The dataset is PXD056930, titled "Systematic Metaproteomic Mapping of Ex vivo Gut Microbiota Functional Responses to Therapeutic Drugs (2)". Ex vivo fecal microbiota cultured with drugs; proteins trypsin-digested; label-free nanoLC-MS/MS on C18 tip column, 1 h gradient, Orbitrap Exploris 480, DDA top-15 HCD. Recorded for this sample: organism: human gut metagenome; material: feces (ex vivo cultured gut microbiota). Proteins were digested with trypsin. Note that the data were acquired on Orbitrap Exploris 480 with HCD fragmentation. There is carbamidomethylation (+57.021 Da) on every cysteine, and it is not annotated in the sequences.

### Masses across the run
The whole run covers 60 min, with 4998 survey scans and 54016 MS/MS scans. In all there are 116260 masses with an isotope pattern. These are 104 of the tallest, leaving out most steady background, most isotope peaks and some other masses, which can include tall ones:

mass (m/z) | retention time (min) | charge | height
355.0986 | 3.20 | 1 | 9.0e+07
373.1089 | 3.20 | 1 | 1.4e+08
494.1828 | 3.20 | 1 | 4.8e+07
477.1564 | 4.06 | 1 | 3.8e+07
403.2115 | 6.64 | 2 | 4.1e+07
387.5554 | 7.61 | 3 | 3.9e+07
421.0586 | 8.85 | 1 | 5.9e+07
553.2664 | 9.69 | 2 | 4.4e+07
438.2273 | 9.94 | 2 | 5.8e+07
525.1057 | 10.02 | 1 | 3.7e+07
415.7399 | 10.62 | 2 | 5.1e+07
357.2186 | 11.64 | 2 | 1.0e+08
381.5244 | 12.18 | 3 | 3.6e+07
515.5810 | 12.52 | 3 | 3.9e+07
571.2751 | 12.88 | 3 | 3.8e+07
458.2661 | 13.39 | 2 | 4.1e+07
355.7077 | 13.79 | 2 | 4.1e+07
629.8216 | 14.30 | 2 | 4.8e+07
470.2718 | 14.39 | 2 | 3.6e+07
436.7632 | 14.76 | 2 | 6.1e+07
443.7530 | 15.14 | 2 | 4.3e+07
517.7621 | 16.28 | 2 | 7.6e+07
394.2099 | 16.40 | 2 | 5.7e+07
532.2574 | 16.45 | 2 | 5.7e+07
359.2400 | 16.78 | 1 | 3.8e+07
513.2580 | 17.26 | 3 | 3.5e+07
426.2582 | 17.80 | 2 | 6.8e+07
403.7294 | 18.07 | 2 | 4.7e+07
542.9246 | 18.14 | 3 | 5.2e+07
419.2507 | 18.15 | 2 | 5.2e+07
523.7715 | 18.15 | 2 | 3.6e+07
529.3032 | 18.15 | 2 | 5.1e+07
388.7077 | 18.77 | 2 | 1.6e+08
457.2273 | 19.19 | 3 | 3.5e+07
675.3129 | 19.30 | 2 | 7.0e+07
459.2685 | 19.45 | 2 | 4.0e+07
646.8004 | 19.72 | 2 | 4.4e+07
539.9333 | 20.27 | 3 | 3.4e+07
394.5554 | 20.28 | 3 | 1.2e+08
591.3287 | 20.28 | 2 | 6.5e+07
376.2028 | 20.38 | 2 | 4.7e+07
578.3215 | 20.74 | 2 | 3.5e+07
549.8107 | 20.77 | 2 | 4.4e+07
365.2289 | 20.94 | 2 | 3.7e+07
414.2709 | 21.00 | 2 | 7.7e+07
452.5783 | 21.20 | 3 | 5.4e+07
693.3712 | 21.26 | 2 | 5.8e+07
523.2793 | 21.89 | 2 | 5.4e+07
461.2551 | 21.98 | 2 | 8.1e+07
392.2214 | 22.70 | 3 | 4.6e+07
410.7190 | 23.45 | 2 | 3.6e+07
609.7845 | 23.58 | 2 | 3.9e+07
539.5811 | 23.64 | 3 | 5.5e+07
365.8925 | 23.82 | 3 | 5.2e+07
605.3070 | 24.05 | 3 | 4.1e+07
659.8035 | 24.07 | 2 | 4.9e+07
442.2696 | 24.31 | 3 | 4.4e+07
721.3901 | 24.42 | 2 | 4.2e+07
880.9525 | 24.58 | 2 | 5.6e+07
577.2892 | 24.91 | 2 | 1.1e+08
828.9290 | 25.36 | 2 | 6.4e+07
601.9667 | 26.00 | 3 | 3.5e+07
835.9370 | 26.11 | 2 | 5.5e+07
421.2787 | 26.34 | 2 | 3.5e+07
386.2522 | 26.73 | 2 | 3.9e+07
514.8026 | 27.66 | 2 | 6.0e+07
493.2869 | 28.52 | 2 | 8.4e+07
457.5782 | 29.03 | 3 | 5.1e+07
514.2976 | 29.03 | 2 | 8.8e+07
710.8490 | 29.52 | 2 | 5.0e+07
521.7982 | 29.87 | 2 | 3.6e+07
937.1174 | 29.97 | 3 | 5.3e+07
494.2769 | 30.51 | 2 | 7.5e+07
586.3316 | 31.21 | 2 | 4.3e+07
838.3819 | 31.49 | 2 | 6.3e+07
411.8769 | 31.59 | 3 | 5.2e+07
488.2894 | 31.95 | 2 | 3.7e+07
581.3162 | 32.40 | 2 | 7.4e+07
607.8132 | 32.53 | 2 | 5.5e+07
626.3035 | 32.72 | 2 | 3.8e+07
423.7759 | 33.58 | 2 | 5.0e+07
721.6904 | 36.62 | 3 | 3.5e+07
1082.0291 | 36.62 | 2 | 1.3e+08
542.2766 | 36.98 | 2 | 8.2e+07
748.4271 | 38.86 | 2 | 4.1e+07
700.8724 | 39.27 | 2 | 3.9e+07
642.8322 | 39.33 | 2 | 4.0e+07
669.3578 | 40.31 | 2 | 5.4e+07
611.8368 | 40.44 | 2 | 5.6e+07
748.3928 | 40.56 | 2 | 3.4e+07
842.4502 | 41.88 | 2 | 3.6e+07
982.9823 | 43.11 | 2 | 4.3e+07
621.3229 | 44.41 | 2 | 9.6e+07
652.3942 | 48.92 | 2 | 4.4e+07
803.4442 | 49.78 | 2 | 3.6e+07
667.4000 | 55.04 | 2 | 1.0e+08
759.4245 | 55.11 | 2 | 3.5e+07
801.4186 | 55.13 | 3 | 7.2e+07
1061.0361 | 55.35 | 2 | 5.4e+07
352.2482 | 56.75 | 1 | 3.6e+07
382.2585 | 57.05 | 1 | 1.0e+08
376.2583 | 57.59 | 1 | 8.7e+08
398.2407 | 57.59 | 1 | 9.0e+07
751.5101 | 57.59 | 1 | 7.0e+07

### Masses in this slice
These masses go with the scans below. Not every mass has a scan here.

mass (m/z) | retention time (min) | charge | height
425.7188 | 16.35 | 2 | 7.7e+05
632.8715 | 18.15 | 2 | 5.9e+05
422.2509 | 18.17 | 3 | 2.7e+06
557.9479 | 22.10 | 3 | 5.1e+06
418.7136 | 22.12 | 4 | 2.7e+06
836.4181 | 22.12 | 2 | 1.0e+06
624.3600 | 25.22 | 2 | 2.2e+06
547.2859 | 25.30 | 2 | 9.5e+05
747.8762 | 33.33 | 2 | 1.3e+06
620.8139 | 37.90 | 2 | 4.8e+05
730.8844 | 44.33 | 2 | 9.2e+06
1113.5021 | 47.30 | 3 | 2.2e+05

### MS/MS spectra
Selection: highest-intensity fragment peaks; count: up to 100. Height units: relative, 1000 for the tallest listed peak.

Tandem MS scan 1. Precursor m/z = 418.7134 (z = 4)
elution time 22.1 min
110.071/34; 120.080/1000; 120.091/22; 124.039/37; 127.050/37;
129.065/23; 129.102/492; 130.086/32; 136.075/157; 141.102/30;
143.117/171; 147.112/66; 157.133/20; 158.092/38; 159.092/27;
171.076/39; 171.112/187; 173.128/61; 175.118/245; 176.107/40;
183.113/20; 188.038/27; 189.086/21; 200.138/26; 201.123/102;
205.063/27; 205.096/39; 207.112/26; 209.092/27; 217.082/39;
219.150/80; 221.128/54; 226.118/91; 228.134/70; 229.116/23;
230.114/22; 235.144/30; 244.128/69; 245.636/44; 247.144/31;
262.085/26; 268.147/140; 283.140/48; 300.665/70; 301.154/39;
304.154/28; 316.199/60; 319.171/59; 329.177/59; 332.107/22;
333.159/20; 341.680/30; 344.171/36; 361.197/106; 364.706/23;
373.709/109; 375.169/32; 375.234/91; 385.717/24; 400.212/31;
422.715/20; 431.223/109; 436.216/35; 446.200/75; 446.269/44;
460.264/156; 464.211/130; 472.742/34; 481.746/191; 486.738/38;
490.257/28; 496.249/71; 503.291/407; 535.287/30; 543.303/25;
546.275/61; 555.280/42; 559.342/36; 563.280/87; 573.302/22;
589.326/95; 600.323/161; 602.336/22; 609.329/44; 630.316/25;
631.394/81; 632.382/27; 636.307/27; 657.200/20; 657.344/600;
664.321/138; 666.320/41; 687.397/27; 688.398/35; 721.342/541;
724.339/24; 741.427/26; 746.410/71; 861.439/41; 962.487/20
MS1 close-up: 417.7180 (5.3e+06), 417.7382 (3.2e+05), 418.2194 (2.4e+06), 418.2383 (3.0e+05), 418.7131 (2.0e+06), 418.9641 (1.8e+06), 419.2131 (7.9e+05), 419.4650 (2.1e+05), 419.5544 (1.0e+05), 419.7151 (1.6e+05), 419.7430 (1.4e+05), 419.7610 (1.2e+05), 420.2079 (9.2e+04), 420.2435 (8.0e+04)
Possible peptides:
- GDKYVFTDDKGASIR (confidence 0.99)
Peak annotations:
mz,ion
175.118,y1 +R
375.234,y3 +SI
446.269,y4 +A
503.291,y5 +G
316.199,y6²⁺ +K
746.410,y7 +D
373.709,y7²⁺
861.439,y8 +D
431.223,y8²⁺
962.487,y9 +T
481.746,y9²⁺
555.280,y10²⁺ +F
464.211,b4
563.280,b5 +V
158.092,y1-NH3
364.706,y7-H2O²⁺
422.715,y8-NH3²⁺
472.742,y9-H2O²⁺
546.275,y10-H2O²⁺
283.140,b3-H2O
446.200,b4-H2O
436.216,a4
535.287,a5
332.107,internal-TDD
120.080,immonium F
136.075,immonium Y

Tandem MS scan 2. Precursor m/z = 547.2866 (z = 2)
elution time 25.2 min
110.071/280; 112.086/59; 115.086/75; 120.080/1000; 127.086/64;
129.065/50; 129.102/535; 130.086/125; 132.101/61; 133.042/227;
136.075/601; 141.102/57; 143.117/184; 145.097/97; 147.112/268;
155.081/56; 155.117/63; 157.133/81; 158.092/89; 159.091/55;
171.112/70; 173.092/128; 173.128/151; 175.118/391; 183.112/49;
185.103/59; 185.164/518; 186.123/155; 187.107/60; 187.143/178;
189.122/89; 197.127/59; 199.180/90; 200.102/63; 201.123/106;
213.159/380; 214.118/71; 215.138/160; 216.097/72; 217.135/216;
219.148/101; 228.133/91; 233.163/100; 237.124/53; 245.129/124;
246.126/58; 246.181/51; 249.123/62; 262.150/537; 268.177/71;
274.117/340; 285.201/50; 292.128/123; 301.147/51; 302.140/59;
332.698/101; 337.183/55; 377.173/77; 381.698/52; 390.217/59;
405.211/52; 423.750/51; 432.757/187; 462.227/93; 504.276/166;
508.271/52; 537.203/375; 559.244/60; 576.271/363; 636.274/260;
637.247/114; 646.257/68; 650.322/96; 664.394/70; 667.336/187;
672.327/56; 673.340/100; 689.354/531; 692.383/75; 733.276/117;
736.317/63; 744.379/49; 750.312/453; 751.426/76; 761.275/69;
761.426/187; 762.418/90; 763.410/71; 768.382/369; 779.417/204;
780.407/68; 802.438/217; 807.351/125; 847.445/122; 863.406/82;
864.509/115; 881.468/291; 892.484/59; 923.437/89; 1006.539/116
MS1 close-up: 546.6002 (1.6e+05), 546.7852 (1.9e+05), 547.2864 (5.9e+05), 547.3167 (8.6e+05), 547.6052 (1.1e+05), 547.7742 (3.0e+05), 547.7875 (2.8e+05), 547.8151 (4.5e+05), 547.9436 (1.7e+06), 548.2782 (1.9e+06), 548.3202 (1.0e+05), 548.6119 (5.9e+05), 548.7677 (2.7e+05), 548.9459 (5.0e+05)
Possible peptides:
- GSFIINGTER (confidence 0.99)
Peak annotations:
mz,ion
175.118,y1 +R
462.227,y4 +GTE
576.271,y5 +N
802.438,y7 +II
292.128,b3 +GSF
405.211,b4 +I
689.354,b7 +ING
158.092,y1-NH3
559.244,y5-NH3
274.117,b3-H2O
672.327,b7-NH3
112.086,immonium R-NH3
120.080,immonium F
Looks chimeric with: KRPFYSINVCDSR, 3+, precursor 547.94. Ions: y2 262.150, b2 285.201, y3 377.173, y4 537.203, y5 636.274, b5 692.383, y6 750.312, b6 779.417, b8 1006.539

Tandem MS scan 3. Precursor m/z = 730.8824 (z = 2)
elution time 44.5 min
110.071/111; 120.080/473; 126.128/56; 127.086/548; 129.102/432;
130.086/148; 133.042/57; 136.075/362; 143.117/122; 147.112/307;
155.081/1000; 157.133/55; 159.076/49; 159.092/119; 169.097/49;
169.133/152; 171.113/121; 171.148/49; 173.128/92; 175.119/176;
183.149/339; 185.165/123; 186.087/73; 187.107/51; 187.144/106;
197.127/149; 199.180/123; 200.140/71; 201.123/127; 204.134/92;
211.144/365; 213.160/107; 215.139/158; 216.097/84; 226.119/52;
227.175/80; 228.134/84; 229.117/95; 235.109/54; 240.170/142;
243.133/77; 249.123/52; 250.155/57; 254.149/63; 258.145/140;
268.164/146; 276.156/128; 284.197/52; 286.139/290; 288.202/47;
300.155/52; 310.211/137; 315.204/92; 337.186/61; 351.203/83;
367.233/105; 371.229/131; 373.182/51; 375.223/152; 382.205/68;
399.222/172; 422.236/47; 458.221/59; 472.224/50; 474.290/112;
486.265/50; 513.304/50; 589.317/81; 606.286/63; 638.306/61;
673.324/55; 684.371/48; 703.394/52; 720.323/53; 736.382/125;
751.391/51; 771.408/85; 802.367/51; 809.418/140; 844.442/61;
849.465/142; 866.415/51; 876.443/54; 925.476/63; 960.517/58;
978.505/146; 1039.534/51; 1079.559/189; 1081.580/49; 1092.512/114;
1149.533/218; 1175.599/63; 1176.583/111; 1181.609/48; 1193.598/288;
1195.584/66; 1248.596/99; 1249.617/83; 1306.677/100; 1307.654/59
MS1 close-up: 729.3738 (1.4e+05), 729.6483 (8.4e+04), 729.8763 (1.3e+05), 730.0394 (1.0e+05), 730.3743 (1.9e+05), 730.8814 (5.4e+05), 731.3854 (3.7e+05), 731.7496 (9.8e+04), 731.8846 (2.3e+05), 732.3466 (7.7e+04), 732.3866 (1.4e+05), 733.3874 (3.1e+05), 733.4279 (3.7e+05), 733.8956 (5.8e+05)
Possible peptides:
- GPINTELFDVVEK (confidence 0.99)
Peak annotations:
mz,ion
147.112,y1 +K
276.156,y2 +E
375.223,y3 +V
474.290,y4 +V
589.317,y5 +D
736.382,y6 +F
849.465,y7 +L
978.505,y8 +E
1079.559,y9 +T
1193.598,y10 +N
1306.677,y11 +I
155.081,b2 +GP
268.164,b3 +I
382.205,b4 +N
129.102,y1-H2O
130.086,y1-NH3
258.145,y2-H2O
1175.599,y10-H2O
1176.583,y10-NH3
250.155,b3-H2O
127.086,a2
240.170,a3
458.221,internal-INTE
120.080,immonium F

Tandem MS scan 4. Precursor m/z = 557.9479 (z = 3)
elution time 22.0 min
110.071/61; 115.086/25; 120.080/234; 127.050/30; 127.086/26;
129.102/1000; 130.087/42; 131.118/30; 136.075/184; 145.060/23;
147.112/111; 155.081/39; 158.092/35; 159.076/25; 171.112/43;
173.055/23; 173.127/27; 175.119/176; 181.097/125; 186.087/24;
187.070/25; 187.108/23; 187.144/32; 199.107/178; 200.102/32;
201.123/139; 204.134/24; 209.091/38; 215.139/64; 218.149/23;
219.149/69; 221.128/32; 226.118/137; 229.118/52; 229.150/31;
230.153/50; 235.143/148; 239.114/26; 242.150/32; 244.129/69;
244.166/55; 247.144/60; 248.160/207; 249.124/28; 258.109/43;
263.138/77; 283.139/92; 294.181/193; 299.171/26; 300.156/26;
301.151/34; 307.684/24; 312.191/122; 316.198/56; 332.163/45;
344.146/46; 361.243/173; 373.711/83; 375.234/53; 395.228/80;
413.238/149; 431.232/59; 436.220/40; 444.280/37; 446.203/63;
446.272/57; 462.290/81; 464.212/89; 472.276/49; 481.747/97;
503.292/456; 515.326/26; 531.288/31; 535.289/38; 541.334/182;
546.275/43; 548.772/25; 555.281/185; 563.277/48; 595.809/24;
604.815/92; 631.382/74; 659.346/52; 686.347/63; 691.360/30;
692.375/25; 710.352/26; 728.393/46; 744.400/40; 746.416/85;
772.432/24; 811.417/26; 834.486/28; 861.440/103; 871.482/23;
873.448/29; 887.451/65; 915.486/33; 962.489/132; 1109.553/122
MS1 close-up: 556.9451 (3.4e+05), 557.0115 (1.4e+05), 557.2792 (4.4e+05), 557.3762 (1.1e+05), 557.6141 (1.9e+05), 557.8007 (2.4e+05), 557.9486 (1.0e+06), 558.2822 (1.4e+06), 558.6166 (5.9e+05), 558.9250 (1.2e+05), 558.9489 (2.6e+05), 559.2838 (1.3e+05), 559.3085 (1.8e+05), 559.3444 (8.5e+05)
Same neutral mass as scan 1, at another charge and at about the same time. Recurring here: scan 1's y5, y6²⁺, y7, y7²⁺, y8, y9, y9²⁺ and y10²⁺.
Possible peptides:
- GDKYVFTDDKGASIR (confidence 0.99)
Peak annotations:
mz,ion
175.119,y1 +R
375.234,y3 +SI
446.272,y4 +A
503.292,y5 +G
631.382,y6 +K
316.198,y6²⁺
746.416,y7 +D
373.711,y7²⁺
861.440,y8 +D
962.489,y9 +T
481.747,y9²⁺
1109.553,y10 +F
555.281,y10²⁺
604.815,y11²⁺ +V
686.347,y12²⁺ +Y
173.055,b2 +GD
301.151,b3 +K
464.212,b4 +Y
563.277,b5 +V
710.352,b6 +F
158.092,y1-NH3
307.684,y6-NH3²⁺
546.275,y10-H2O²⁺
595.809,y11-H2O²⁺
283.139,b3-H2O
446.203,b4-H2O
145.060,a2
436.220,a4
535.289,a5
120.080,immonium F
136.075,immonium Y

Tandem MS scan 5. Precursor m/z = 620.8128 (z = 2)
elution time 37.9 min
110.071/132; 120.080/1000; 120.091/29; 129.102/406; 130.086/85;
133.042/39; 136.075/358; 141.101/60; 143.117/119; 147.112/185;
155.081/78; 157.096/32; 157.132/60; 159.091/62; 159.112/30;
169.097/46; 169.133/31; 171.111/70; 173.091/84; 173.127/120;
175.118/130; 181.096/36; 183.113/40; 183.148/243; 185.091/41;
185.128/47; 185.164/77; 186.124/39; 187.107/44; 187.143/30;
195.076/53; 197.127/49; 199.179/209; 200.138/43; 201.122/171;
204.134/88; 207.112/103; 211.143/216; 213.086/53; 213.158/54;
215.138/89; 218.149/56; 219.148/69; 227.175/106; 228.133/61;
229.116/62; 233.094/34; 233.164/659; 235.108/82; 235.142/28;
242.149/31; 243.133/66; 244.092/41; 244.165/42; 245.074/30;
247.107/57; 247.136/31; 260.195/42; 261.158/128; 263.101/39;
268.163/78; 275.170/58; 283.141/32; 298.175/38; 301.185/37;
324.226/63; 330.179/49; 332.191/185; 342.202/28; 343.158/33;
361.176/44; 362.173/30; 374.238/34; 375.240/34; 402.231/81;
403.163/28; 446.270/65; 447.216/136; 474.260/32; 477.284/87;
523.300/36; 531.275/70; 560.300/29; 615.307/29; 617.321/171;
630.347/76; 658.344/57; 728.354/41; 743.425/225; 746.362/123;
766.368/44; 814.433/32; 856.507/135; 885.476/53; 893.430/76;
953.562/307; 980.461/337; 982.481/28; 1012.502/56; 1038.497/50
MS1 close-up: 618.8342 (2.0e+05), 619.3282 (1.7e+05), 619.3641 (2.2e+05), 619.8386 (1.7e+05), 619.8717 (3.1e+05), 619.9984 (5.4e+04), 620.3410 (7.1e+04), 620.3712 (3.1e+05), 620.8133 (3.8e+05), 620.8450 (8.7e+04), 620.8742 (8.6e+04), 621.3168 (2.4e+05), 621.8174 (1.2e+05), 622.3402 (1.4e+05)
Possible peptides:
- FISFEGIDGAGK (confidence 0.99)
Peak annotations:
mz,ion
147.112,y1 +K
204.134,y2 +G
275.170,y3 +A
332.191,y4 +G
447.216,y5 +D
560.300,y6 +I
617.321,y7 +G
746.362,y8 +E
893.430,y9 +F
980.461,y10 +S
261.158,b2 +FI
129.102,y1-H2O
130.086,y1-NH3
186.124,y2-H2O
187.107,y2-NH3
728.354,y8-H2O
330.179,b3-H2O
233.164,a2
244.092,internal-DGA
343.158,internal-GIDG
120.080,immonium F
Looks chimeric with: ATIPLLVETGPK, 2+, precursor 619.87. Ions: b2 173.091, y2 244.165, y3 301.185, y4 402.231, y5 531.275, y7 743.425, y8 856.507, y9 953.562

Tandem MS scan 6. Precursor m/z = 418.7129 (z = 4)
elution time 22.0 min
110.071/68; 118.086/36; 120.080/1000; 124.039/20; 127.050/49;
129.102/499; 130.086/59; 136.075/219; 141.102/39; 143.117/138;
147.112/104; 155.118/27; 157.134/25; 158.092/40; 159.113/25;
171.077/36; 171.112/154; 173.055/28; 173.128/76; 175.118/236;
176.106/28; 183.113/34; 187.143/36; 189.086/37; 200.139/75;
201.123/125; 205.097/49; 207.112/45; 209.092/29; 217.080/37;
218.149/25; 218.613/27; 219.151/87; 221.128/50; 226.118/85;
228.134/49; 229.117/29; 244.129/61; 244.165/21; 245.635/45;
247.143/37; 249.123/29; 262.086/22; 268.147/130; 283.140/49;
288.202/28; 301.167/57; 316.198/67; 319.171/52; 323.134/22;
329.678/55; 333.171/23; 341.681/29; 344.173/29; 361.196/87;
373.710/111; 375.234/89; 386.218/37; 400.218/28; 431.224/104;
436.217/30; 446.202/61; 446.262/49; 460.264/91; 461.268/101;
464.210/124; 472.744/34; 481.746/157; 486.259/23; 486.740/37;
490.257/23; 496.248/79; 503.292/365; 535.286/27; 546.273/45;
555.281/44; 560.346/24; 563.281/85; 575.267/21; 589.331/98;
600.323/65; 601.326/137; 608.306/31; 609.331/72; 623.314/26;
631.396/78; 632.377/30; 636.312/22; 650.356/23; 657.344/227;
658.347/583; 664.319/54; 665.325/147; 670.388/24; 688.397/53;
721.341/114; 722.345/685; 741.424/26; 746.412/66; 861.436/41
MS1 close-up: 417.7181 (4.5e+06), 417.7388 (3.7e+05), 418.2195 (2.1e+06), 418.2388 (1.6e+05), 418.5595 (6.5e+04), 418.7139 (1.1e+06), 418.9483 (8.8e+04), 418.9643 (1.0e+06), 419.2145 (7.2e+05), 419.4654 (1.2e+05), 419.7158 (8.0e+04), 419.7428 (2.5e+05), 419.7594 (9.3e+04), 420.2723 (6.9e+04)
Same neutral mass as scan 4, at another charge and at about the same time. Shared peaks include scan 4's y3, y5, y6²⁺, y7, y7²⁺, y8, y9²⁺ and y10²⁺.
Possible peptides:
- GDKYVFTDDKGASIR (confidence 0.99)
Peak annotations:
mz,ion
175.118,y1 +R
288.202,y2 +I
375.234,y3 +S
503.292,y5 +GA
316.198,y6²⁺ +K
746.412,y7 +D
373.710,y7²⁺
861.436,y8 +D
431.224,y8²⁺
481.746,y9²⁺ +T
555.281,y10²⁺ +F
173.055,b2 +GD
464.210,b4 +KY
563.281,b5 +V
158.092,y1-NH3
472.744,y9-H2O²⁺
546.273,y10-H2O²⁺
283.140,b3-H2O
446.202,b4-H2O
436.217,a4
535.286,a5
120.080,immonium F
136.075,immonium Y

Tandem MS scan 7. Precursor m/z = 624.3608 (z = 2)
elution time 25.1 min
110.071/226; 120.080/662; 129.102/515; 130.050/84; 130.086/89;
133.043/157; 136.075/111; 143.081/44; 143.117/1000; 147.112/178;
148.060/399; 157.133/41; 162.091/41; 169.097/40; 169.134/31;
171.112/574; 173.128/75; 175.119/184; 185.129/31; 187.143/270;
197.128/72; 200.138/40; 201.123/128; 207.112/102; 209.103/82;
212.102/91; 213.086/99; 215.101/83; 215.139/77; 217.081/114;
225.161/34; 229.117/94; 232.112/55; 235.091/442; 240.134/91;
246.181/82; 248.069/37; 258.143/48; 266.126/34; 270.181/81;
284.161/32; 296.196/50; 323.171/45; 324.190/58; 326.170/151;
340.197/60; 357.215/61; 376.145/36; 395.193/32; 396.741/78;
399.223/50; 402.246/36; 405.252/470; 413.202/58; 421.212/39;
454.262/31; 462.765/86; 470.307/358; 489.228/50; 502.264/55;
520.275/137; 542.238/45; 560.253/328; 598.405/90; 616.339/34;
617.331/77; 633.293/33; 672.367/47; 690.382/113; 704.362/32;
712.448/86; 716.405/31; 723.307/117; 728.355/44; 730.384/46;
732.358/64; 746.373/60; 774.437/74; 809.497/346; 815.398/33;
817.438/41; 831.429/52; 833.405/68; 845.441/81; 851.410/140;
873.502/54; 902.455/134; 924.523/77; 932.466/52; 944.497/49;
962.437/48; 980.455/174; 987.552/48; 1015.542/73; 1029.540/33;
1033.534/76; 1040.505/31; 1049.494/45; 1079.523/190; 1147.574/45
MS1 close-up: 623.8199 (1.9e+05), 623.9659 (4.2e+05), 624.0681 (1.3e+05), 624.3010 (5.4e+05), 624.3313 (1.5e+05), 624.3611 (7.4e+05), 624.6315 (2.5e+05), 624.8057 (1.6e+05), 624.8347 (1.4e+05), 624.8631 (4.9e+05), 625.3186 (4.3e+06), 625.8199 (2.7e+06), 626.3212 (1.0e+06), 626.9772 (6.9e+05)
Possible peptides:
- [Gln->pyro-Glu]-QLVDPNKPVVR (confidence 0.98)
Peak annotations:
mz,ion
175.119,y1 +R
470.307,y4 +PVV
598.405,y5 +K
712.448,y6 +N
809.497,y7 +P
405.252,y7²⁺
924.523,y8 +D
462.765,y8²⁺
324.190,b3 +[Gln->pyro-Glu]-QLV
396.741,y7-NH3²⁺
207.112,b2-H2O
421.212,b4-H2O
197.128,a2
296.196,a3

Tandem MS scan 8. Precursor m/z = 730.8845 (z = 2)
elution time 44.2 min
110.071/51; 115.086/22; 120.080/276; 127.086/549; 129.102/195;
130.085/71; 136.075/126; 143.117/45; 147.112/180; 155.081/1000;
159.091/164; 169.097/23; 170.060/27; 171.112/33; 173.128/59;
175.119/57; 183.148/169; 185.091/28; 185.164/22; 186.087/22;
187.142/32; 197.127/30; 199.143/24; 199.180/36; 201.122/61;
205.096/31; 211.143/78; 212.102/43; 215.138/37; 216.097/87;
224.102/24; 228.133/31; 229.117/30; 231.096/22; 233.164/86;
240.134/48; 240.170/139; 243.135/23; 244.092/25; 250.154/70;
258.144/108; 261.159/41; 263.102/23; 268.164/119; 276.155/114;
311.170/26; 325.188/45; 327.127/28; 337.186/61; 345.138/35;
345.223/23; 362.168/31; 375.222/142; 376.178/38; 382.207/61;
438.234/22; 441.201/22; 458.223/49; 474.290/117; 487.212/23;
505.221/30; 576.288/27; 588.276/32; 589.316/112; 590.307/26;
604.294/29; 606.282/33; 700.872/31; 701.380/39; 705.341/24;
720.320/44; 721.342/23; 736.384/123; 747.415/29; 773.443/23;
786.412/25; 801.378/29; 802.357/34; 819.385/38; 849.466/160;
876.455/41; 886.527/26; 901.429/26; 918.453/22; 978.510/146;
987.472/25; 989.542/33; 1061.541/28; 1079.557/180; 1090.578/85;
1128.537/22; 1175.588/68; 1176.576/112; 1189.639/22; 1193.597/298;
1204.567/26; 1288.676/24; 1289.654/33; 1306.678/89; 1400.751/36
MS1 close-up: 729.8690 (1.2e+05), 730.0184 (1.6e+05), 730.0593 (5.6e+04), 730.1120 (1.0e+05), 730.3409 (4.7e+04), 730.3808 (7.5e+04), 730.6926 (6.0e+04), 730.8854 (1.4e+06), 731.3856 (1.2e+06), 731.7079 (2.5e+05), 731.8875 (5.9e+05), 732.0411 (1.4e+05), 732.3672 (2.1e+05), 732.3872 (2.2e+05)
The same precursor as scan 3 and at about the same time. Recurring here: scan 3's y4, y5, y6, y7, y8, y9, y10 and y11.
Possible peptides:
- GPINTELFDVVEK (confidence 0.99)
Peak annotations:
mz,ion
147.112,y1 +K
276.155,y2 +E
375.222,y3 +V
474.290,y4 +V
589.316,y5 +D
736.384,y6 +F
849.466,y7 +L
978.510,y8 +E
1079.557,y9 +T
1193.597,y10 +N
1306.678,y11 +I
155.081,b2 +GP
268.164,b3 +I
382.207,b4 +N
987.472,b9
129.102,y1-H2O
130.085,y1-NH3
258.144,y2-H2O
1061.541,y9-H2O
1175.588,y10-H2O
1176.576,y10-NH3
1288.676,y11-H2O
1289.654,y11-NH3
250.154,b3-H2O
127.086,a2
240.170,a3
183.148,internal-PI-CO
199.143,internal-VV
201.122,internal-VE-CO
211.143,internal-PI
215.138,internal-EL-CO
216.097,internal-NT
228.133,internal-IN
229.117,internal-VE
231.096,internal-TE
243.135,internal-EL
263.102,internal-FD
325.188,internal-PIN
327.127,internal-NTE-H2O
345.138,internal-NTE
362.168,internal-FDV
458.223,internal-INTE
120.080,immonium F
Looks chimeric with: LFWEESPNVTLEARPEFK, 3+, precursor 731.38. Ions: b2 261.159, y6 747.415, y7 876.455, y8 989.542, y9 1090.578, y12 1400.751

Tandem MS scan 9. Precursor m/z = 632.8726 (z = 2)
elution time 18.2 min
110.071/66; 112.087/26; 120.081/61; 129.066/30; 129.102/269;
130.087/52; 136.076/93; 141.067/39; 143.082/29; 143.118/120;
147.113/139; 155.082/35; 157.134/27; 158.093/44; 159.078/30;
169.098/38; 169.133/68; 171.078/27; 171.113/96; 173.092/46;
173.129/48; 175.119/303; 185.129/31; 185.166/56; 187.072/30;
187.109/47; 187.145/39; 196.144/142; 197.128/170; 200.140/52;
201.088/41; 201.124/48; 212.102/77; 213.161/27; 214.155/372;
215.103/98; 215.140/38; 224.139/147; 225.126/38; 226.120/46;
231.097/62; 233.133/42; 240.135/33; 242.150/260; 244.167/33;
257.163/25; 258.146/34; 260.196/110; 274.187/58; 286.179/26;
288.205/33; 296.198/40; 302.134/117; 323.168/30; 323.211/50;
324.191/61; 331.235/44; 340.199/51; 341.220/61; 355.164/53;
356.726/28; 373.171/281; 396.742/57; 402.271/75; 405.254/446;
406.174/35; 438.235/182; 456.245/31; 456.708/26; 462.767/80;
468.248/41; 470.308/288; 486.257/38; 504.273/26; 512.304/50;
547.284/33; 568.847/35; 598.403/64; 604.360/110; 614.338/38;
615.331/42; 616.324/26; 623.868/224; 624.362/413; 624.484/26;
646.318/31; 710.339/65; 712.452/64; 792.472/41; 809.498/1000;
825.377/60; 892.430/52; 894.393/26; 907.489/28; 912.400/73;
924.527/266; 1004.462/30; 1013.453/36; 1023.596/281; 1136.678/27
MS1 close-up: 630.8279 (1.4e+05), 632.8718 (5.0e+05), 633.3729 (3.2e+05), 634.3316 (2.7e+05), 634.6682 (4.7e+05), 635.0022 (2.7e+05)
Compared with scan 7, the neutral mass is about 17.02 Da heavier. Recurring here: scan 7's y1, y4, y5, y6, y7, y7²⁺, y8 and y8²⁺. Shifted by that mass: that scan's b3 to 341.220.
Possible peptides:
- QLVDPNKPVVR (confidence 0.99)
Peak annotations:
mz,ion
175.119,y1 +R
274.187,y2 +V
470.308,y4 +PV
598.403,y5 +K
712.452,y6 +N
356.726,y6²⁺
809.498,y7 +P
405.254,y7²⁺
924.527,y8 +D
462.767,y8²⁺
1023.596,y9 +V
512.304,y9²⁺
1136.678,y10 +L
568.847,y10²⁺
242.150,b2 +QL
341.220,b3 +V
456.245,b4 +D
158.093,y1-NH3
257.163,y2-NH3
792.472,y7-NH3
396.742,y7-NH3²⁺
224.139,b2-H2O
225.126,b2-NH3
323.211,b3-H2O
324.191,b3-NH3
438.235,b4-H2O
214.155,a2
623.868,precursor-H2O²⁺
624.362,precursor-NH3²⁺
169.133,internal-PV-CO
185.166,internal-LV-CO
187.109,internal-VD-CO
197.128,internal-PV
212.102,internal-PN
213.161,internal-LV
215.103,internal-VD
296.198,internal-PVV
340.199,internal-PNK
112.087,immonium R-NH3

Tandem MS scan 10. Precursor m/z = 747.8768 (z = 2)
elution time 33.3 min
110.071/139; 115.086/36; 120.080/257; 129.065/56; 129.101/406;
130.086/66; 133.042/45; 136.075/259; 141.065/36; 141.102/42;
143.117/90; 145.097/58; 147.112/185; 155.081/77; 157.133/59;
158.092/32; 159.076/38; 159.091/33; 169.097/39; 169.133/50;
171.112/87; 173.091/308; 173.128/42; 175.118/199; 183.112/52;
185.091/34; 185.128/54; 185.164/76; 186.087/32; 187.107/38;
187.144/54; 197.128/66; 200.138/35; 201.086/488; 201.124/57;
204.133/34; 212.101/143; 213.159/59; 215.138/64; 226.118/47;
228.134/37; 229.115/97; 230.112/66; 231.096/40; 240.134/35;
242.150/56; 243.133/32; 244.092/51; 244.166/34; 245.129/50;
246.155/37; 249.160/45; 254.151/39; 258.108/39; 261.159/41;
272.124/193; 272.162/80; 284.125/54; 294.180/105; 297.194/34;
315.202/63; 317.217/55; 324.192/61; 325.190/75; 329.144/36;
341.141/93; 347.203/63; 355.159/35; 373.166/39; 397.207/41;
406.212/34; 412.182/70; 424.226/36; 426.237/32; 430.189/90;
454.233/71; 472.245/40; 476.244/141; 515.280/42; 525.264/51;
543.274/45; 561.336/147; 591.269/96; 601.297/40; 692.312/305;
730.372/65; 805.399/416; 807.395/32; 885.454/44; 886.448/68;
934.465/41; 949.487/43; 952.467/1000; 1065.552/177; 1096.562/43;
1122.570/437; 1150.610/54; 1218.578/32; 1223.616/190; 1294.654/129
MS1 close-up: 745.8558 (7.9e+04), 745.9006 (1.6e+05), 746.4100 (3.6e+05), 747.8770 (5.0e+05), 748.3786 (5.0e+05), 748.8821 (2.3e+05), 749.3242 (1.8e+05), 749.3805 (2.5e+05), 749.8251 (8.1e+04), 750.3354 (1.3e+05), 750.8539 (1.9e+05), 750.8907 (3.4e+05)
Possible peptides:
- AEATGIFLTDETAR (confidence 0.50)
- AEATGLFLTDETAR (confidence 0.50)
The sequence fits with Ile and with Leu.
Peak annotations for the first candidate:
mz,ion
175.118,y1 +R
246.155,y2 +A
347.203,y3 +T
476.244,y4 +E
591.269,y5 +D
692.312,y6 +T
805.399,y7 +L
952.467,y8 +F
1065.552,y9 +I
1122.570,y10 +G
1223.616,y11 +T
1294.654,y12 +A
201.086,b2 +AE
272.124,b3 +A
373.166,b4 +T
430.189,b5 +G
543.274,b6 +I
158.092,y1-NH3
934.465,y8-H2O
355.159,b4-H2O
412.182,b5-H2O
525.264,b6-H2O
173.091,a2
515.280,a6
141.065,internal-TG-H2O
143.117,internal-GI-CO
159.076,internal-TG
171.112,internal-GI
187.144,internal-LT-CO
197.128,internal-LT-H2O
212.101,internal-ATG-H2O
215.138,internal-LT
230.112,internal-ATG
231.096,internal-ET
261.159,internal-IF
120.080,immonium F

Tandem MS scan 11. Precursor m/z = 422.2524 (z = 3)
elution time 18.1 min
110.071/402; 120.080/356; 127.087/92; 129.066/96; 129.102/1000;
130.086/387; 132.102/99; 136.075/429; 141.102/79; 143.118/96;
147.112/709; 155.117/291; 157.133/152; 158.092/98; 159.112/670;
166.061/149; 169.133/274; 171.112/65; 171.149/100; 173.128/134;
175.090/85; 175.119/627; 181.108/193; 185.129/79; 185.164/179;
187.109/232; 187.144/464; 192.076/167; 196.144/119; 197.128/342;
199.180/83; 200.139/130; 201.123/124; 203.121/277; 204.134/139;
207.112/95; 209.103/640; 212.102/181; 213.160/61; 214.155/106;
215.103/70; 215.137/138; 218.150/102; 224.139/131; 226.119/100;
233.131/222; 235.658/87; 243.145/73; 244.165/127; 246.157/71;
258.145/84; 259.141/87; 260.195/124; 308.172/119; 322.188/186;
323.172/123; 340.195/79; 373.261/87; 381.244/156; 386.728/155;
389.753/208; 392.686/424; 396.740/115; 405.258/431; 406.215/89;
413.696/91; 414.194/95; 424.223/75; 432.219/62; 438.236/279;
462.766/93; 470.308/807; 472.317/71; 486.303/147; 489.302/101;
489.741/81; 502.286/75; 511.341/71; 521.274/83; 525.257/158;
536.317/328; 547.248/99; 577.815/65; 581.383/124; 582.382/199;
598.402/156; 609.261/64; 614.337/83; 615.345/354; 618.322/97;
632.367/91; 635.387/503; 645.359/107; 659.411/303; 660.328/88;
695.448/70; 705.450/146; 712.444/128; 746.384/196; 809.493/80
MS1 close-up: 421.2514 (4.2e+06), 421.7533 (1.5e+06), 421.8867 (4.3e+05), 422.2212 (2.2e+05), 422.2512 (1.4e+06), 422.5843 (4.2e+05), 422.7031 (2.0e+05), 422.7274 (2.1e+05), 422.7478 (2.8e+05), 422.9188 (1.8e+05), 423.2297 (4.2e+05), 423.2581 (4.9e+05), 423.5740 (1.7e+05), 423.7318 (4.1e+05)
Same neutral mass as scan 9, in a different charge state and at about the same time. Shared peaks include that scan's y1, y4, y5, y6, y7, y7²⁺ and y8²⁺.
Possible peptides:
- QLVDPNKPVVR (confidence 0.99)
Peak annotations:
mz,ion
175.119,y1 +R
470.308,y4 +PVV
235.658,y4²⁺
598.402,y5 +K
712.444,y6 +N
809.493,y7 +P
405.258,y7²⁺
462.766,y8²⁺ +D
158.092,y1-NH3
581.383,y5-NH3
396.740,y7-NH3²⁺
224.139,b2-H2O
438.236,b4-H2O
214.155,a2

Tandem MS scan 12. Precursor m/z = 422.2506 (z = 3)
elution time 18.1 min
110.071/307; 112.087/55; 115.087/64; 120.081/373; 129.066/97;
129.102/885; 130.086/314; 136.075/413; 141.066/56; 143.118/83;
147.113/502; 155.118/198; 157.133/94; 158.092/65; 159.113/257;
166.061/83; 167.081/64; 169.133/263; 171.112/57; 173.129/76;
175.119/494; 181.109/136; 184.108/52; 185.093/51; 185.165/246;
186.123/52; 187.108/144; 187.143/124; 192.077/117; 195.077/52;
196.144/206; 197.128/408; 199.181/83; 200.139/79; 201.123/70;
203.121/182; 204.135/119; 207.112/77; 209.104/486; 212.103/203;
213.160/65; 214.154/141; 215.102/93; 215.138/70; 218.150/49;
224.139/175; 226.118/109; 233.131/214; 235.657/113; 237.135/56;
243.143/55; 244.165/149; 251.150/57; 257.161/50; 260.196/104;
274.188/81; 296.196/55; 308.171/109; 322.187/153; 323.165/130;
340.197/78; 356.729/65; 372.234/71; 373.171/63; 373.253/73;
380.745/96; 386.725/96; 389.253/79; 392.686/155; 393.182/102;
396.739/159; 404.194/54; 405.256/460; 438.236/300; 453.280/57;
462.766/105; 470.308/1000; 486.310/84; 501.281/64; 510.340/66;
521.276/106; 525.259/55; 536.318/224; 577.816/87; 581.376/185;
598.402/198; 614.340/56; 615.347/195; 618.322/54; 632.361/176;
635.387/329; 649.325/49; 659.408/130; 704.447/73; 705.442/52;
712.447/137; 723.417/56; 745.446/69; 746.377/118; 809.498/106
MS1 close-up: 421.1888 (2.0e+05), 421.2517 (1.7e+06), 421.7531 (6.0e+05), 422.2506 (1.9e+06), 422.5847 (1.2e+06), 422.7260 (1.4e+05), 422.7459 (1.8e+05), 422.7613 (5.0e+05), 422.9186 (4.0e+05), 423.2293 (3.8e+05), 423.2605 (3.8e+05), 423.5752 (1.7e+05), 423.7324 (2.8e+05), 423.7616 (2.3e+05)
Same neutral mass as scan 9, at another charge and at about the same time. Shared peaks include that scan's y2, y4, y5, y6, y6²⁺, y7, y7²⁺ and y8²⁺.
Possible peptides:
- QLVDPNKPVVR (confidence 0.99)
Peak annotations:
mz,ion
175.119,y1 +R
274.188,y2 +V
373.253,y3 +V
470.308,y4 +P
235.657,y4²⁺
598.402,y5 +K
712.447,y6 +N
356.729,y6²⁺
809.498,y7 +P
405.256,y7²⁺
462.766,y8²⁺ +D
158.092,y1-NH3
257.161,y2-NH3
453.280,y4-NH3
581.376,y5-NH3
396.739,y7-NH3²⁺
224.139,b2-H2O
438.236,b4-H2O
649.325,b6-H2O
214.154,a2
296.196,internal-PVV
340.197,internal-PNK
536.318,internal-PNKPV
635.387,internal-PNKPVV
112.087,immonium R-NH3

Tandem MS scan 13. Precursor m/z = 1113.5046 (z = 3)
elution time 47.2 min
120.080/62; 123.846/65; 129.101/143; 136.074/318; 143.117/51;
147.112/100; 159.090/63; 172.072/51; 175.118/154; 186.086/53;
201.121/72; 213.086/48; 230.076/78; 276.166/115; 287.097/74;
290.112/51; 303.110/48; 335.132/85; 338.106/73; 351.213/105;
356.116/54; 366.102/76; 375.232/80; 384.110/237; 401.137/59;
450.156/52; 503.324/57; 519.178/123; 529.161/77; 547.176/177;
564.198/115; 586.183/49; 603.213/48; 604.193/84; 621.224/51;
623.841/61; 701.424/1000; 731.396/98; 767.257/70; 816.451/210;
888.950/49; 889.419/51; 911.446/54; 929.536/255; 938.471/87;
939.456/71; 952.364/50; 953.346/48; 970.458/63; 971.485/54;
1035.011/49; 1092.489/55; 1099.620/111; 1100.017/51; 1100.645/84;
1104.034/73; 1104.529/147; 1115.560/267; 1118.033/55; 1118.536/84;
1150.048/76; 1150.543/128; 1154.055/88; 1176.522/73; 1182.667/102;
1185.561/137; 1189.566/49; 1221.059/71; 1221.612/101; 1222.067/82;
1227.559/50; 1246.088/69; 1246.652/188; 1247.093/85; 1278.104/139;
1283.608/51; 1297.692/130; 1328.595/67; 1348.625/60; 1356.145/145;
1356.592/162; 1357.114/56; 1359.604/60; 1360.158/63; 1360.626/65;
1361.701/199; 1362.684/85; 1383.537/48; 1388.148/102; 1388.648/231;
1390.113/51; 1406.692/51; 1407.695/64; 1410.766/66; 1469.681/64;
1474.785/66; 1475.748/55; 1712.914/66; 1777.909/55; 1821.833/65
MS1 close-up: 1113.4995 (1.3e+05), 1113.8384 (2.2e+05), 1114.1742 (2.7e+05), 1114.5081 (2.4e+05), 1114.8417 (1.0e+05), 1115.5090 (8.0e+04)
Possible peptides:
- GGDGNYGYNAATEEYGNMIDM[Oxidation]GILDPTKVTR (confidence 0.99)
Peak annotations:
mz,ion
175.118,y1 +R
276.166,y2 +T
375.232,y3 +V
503.324,y4 +K
701.424,y6 +PT
351.213,y6²⁺
816.451,y7 +D
929.536,y8 +L
623.841,y11²⁺ +M[Oxidation]GI
1361.701,y12 +D
1474.785,y13 +I
888.950,y16²⁺ +GNM
1035.011,y18²⁺ +EY
1150.048,y20²⁺ +TE
1185.561,y21²⁺ +A
1278.104,y23²⁺ +NA
1388.148,y25²⁺ +GY
1469.681,y26²⁺ +Y
230.076,b3 +GGD
287.097,b4 +G
401.137,b5 +N
564.198,b6 +Y
621.224,b7 +G
1356.145,y25-CH4SO²⁺
384.110,b5-NH3
547.176,b6-NH3
603.213,b7-H2O
604.193,b7-NH3
767.257,b8-NH3
172.072,internal-GN
186.086,internal-NA
201.121,internal-VT
213.086,internal-DP
303.110,internal-GNM
335.132,internal-GNY
450.156,internal-DGNY
136.074,immonium Y
1150.543,y20²⁺ isotope
1388.648,y25²⁺ isotope

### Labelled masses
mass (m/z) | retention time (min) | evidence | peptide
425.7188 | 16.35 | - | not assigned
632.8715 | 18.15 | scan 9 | QLVDPNKPVVR
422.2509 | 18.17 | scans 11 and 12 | QLVDPNKPVVR
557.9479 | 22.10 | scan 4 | GDKYVFTDDKGASIR
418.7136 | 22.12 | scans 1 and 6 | GDKYVFTDDKGASIR
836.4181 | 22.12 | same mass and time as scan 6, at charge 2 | GDKYVFTDDKGASIR
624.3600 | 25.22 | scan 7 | [Gln->pyro-Glu]-QLVDPNKPVVR
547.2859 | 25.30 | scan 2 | GSFIINGTER
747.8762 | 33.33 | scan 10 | AEATGIFLTDETAR (I or L uncertain)
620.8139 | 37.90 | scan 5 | FISFEGIDGAGK
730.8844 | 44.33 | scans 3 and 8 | GPINTELFDVVEK
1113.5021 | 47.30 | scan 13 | GGDGNYGYNAATEEYGNMIDM[Oxidation]GILDPTKVTR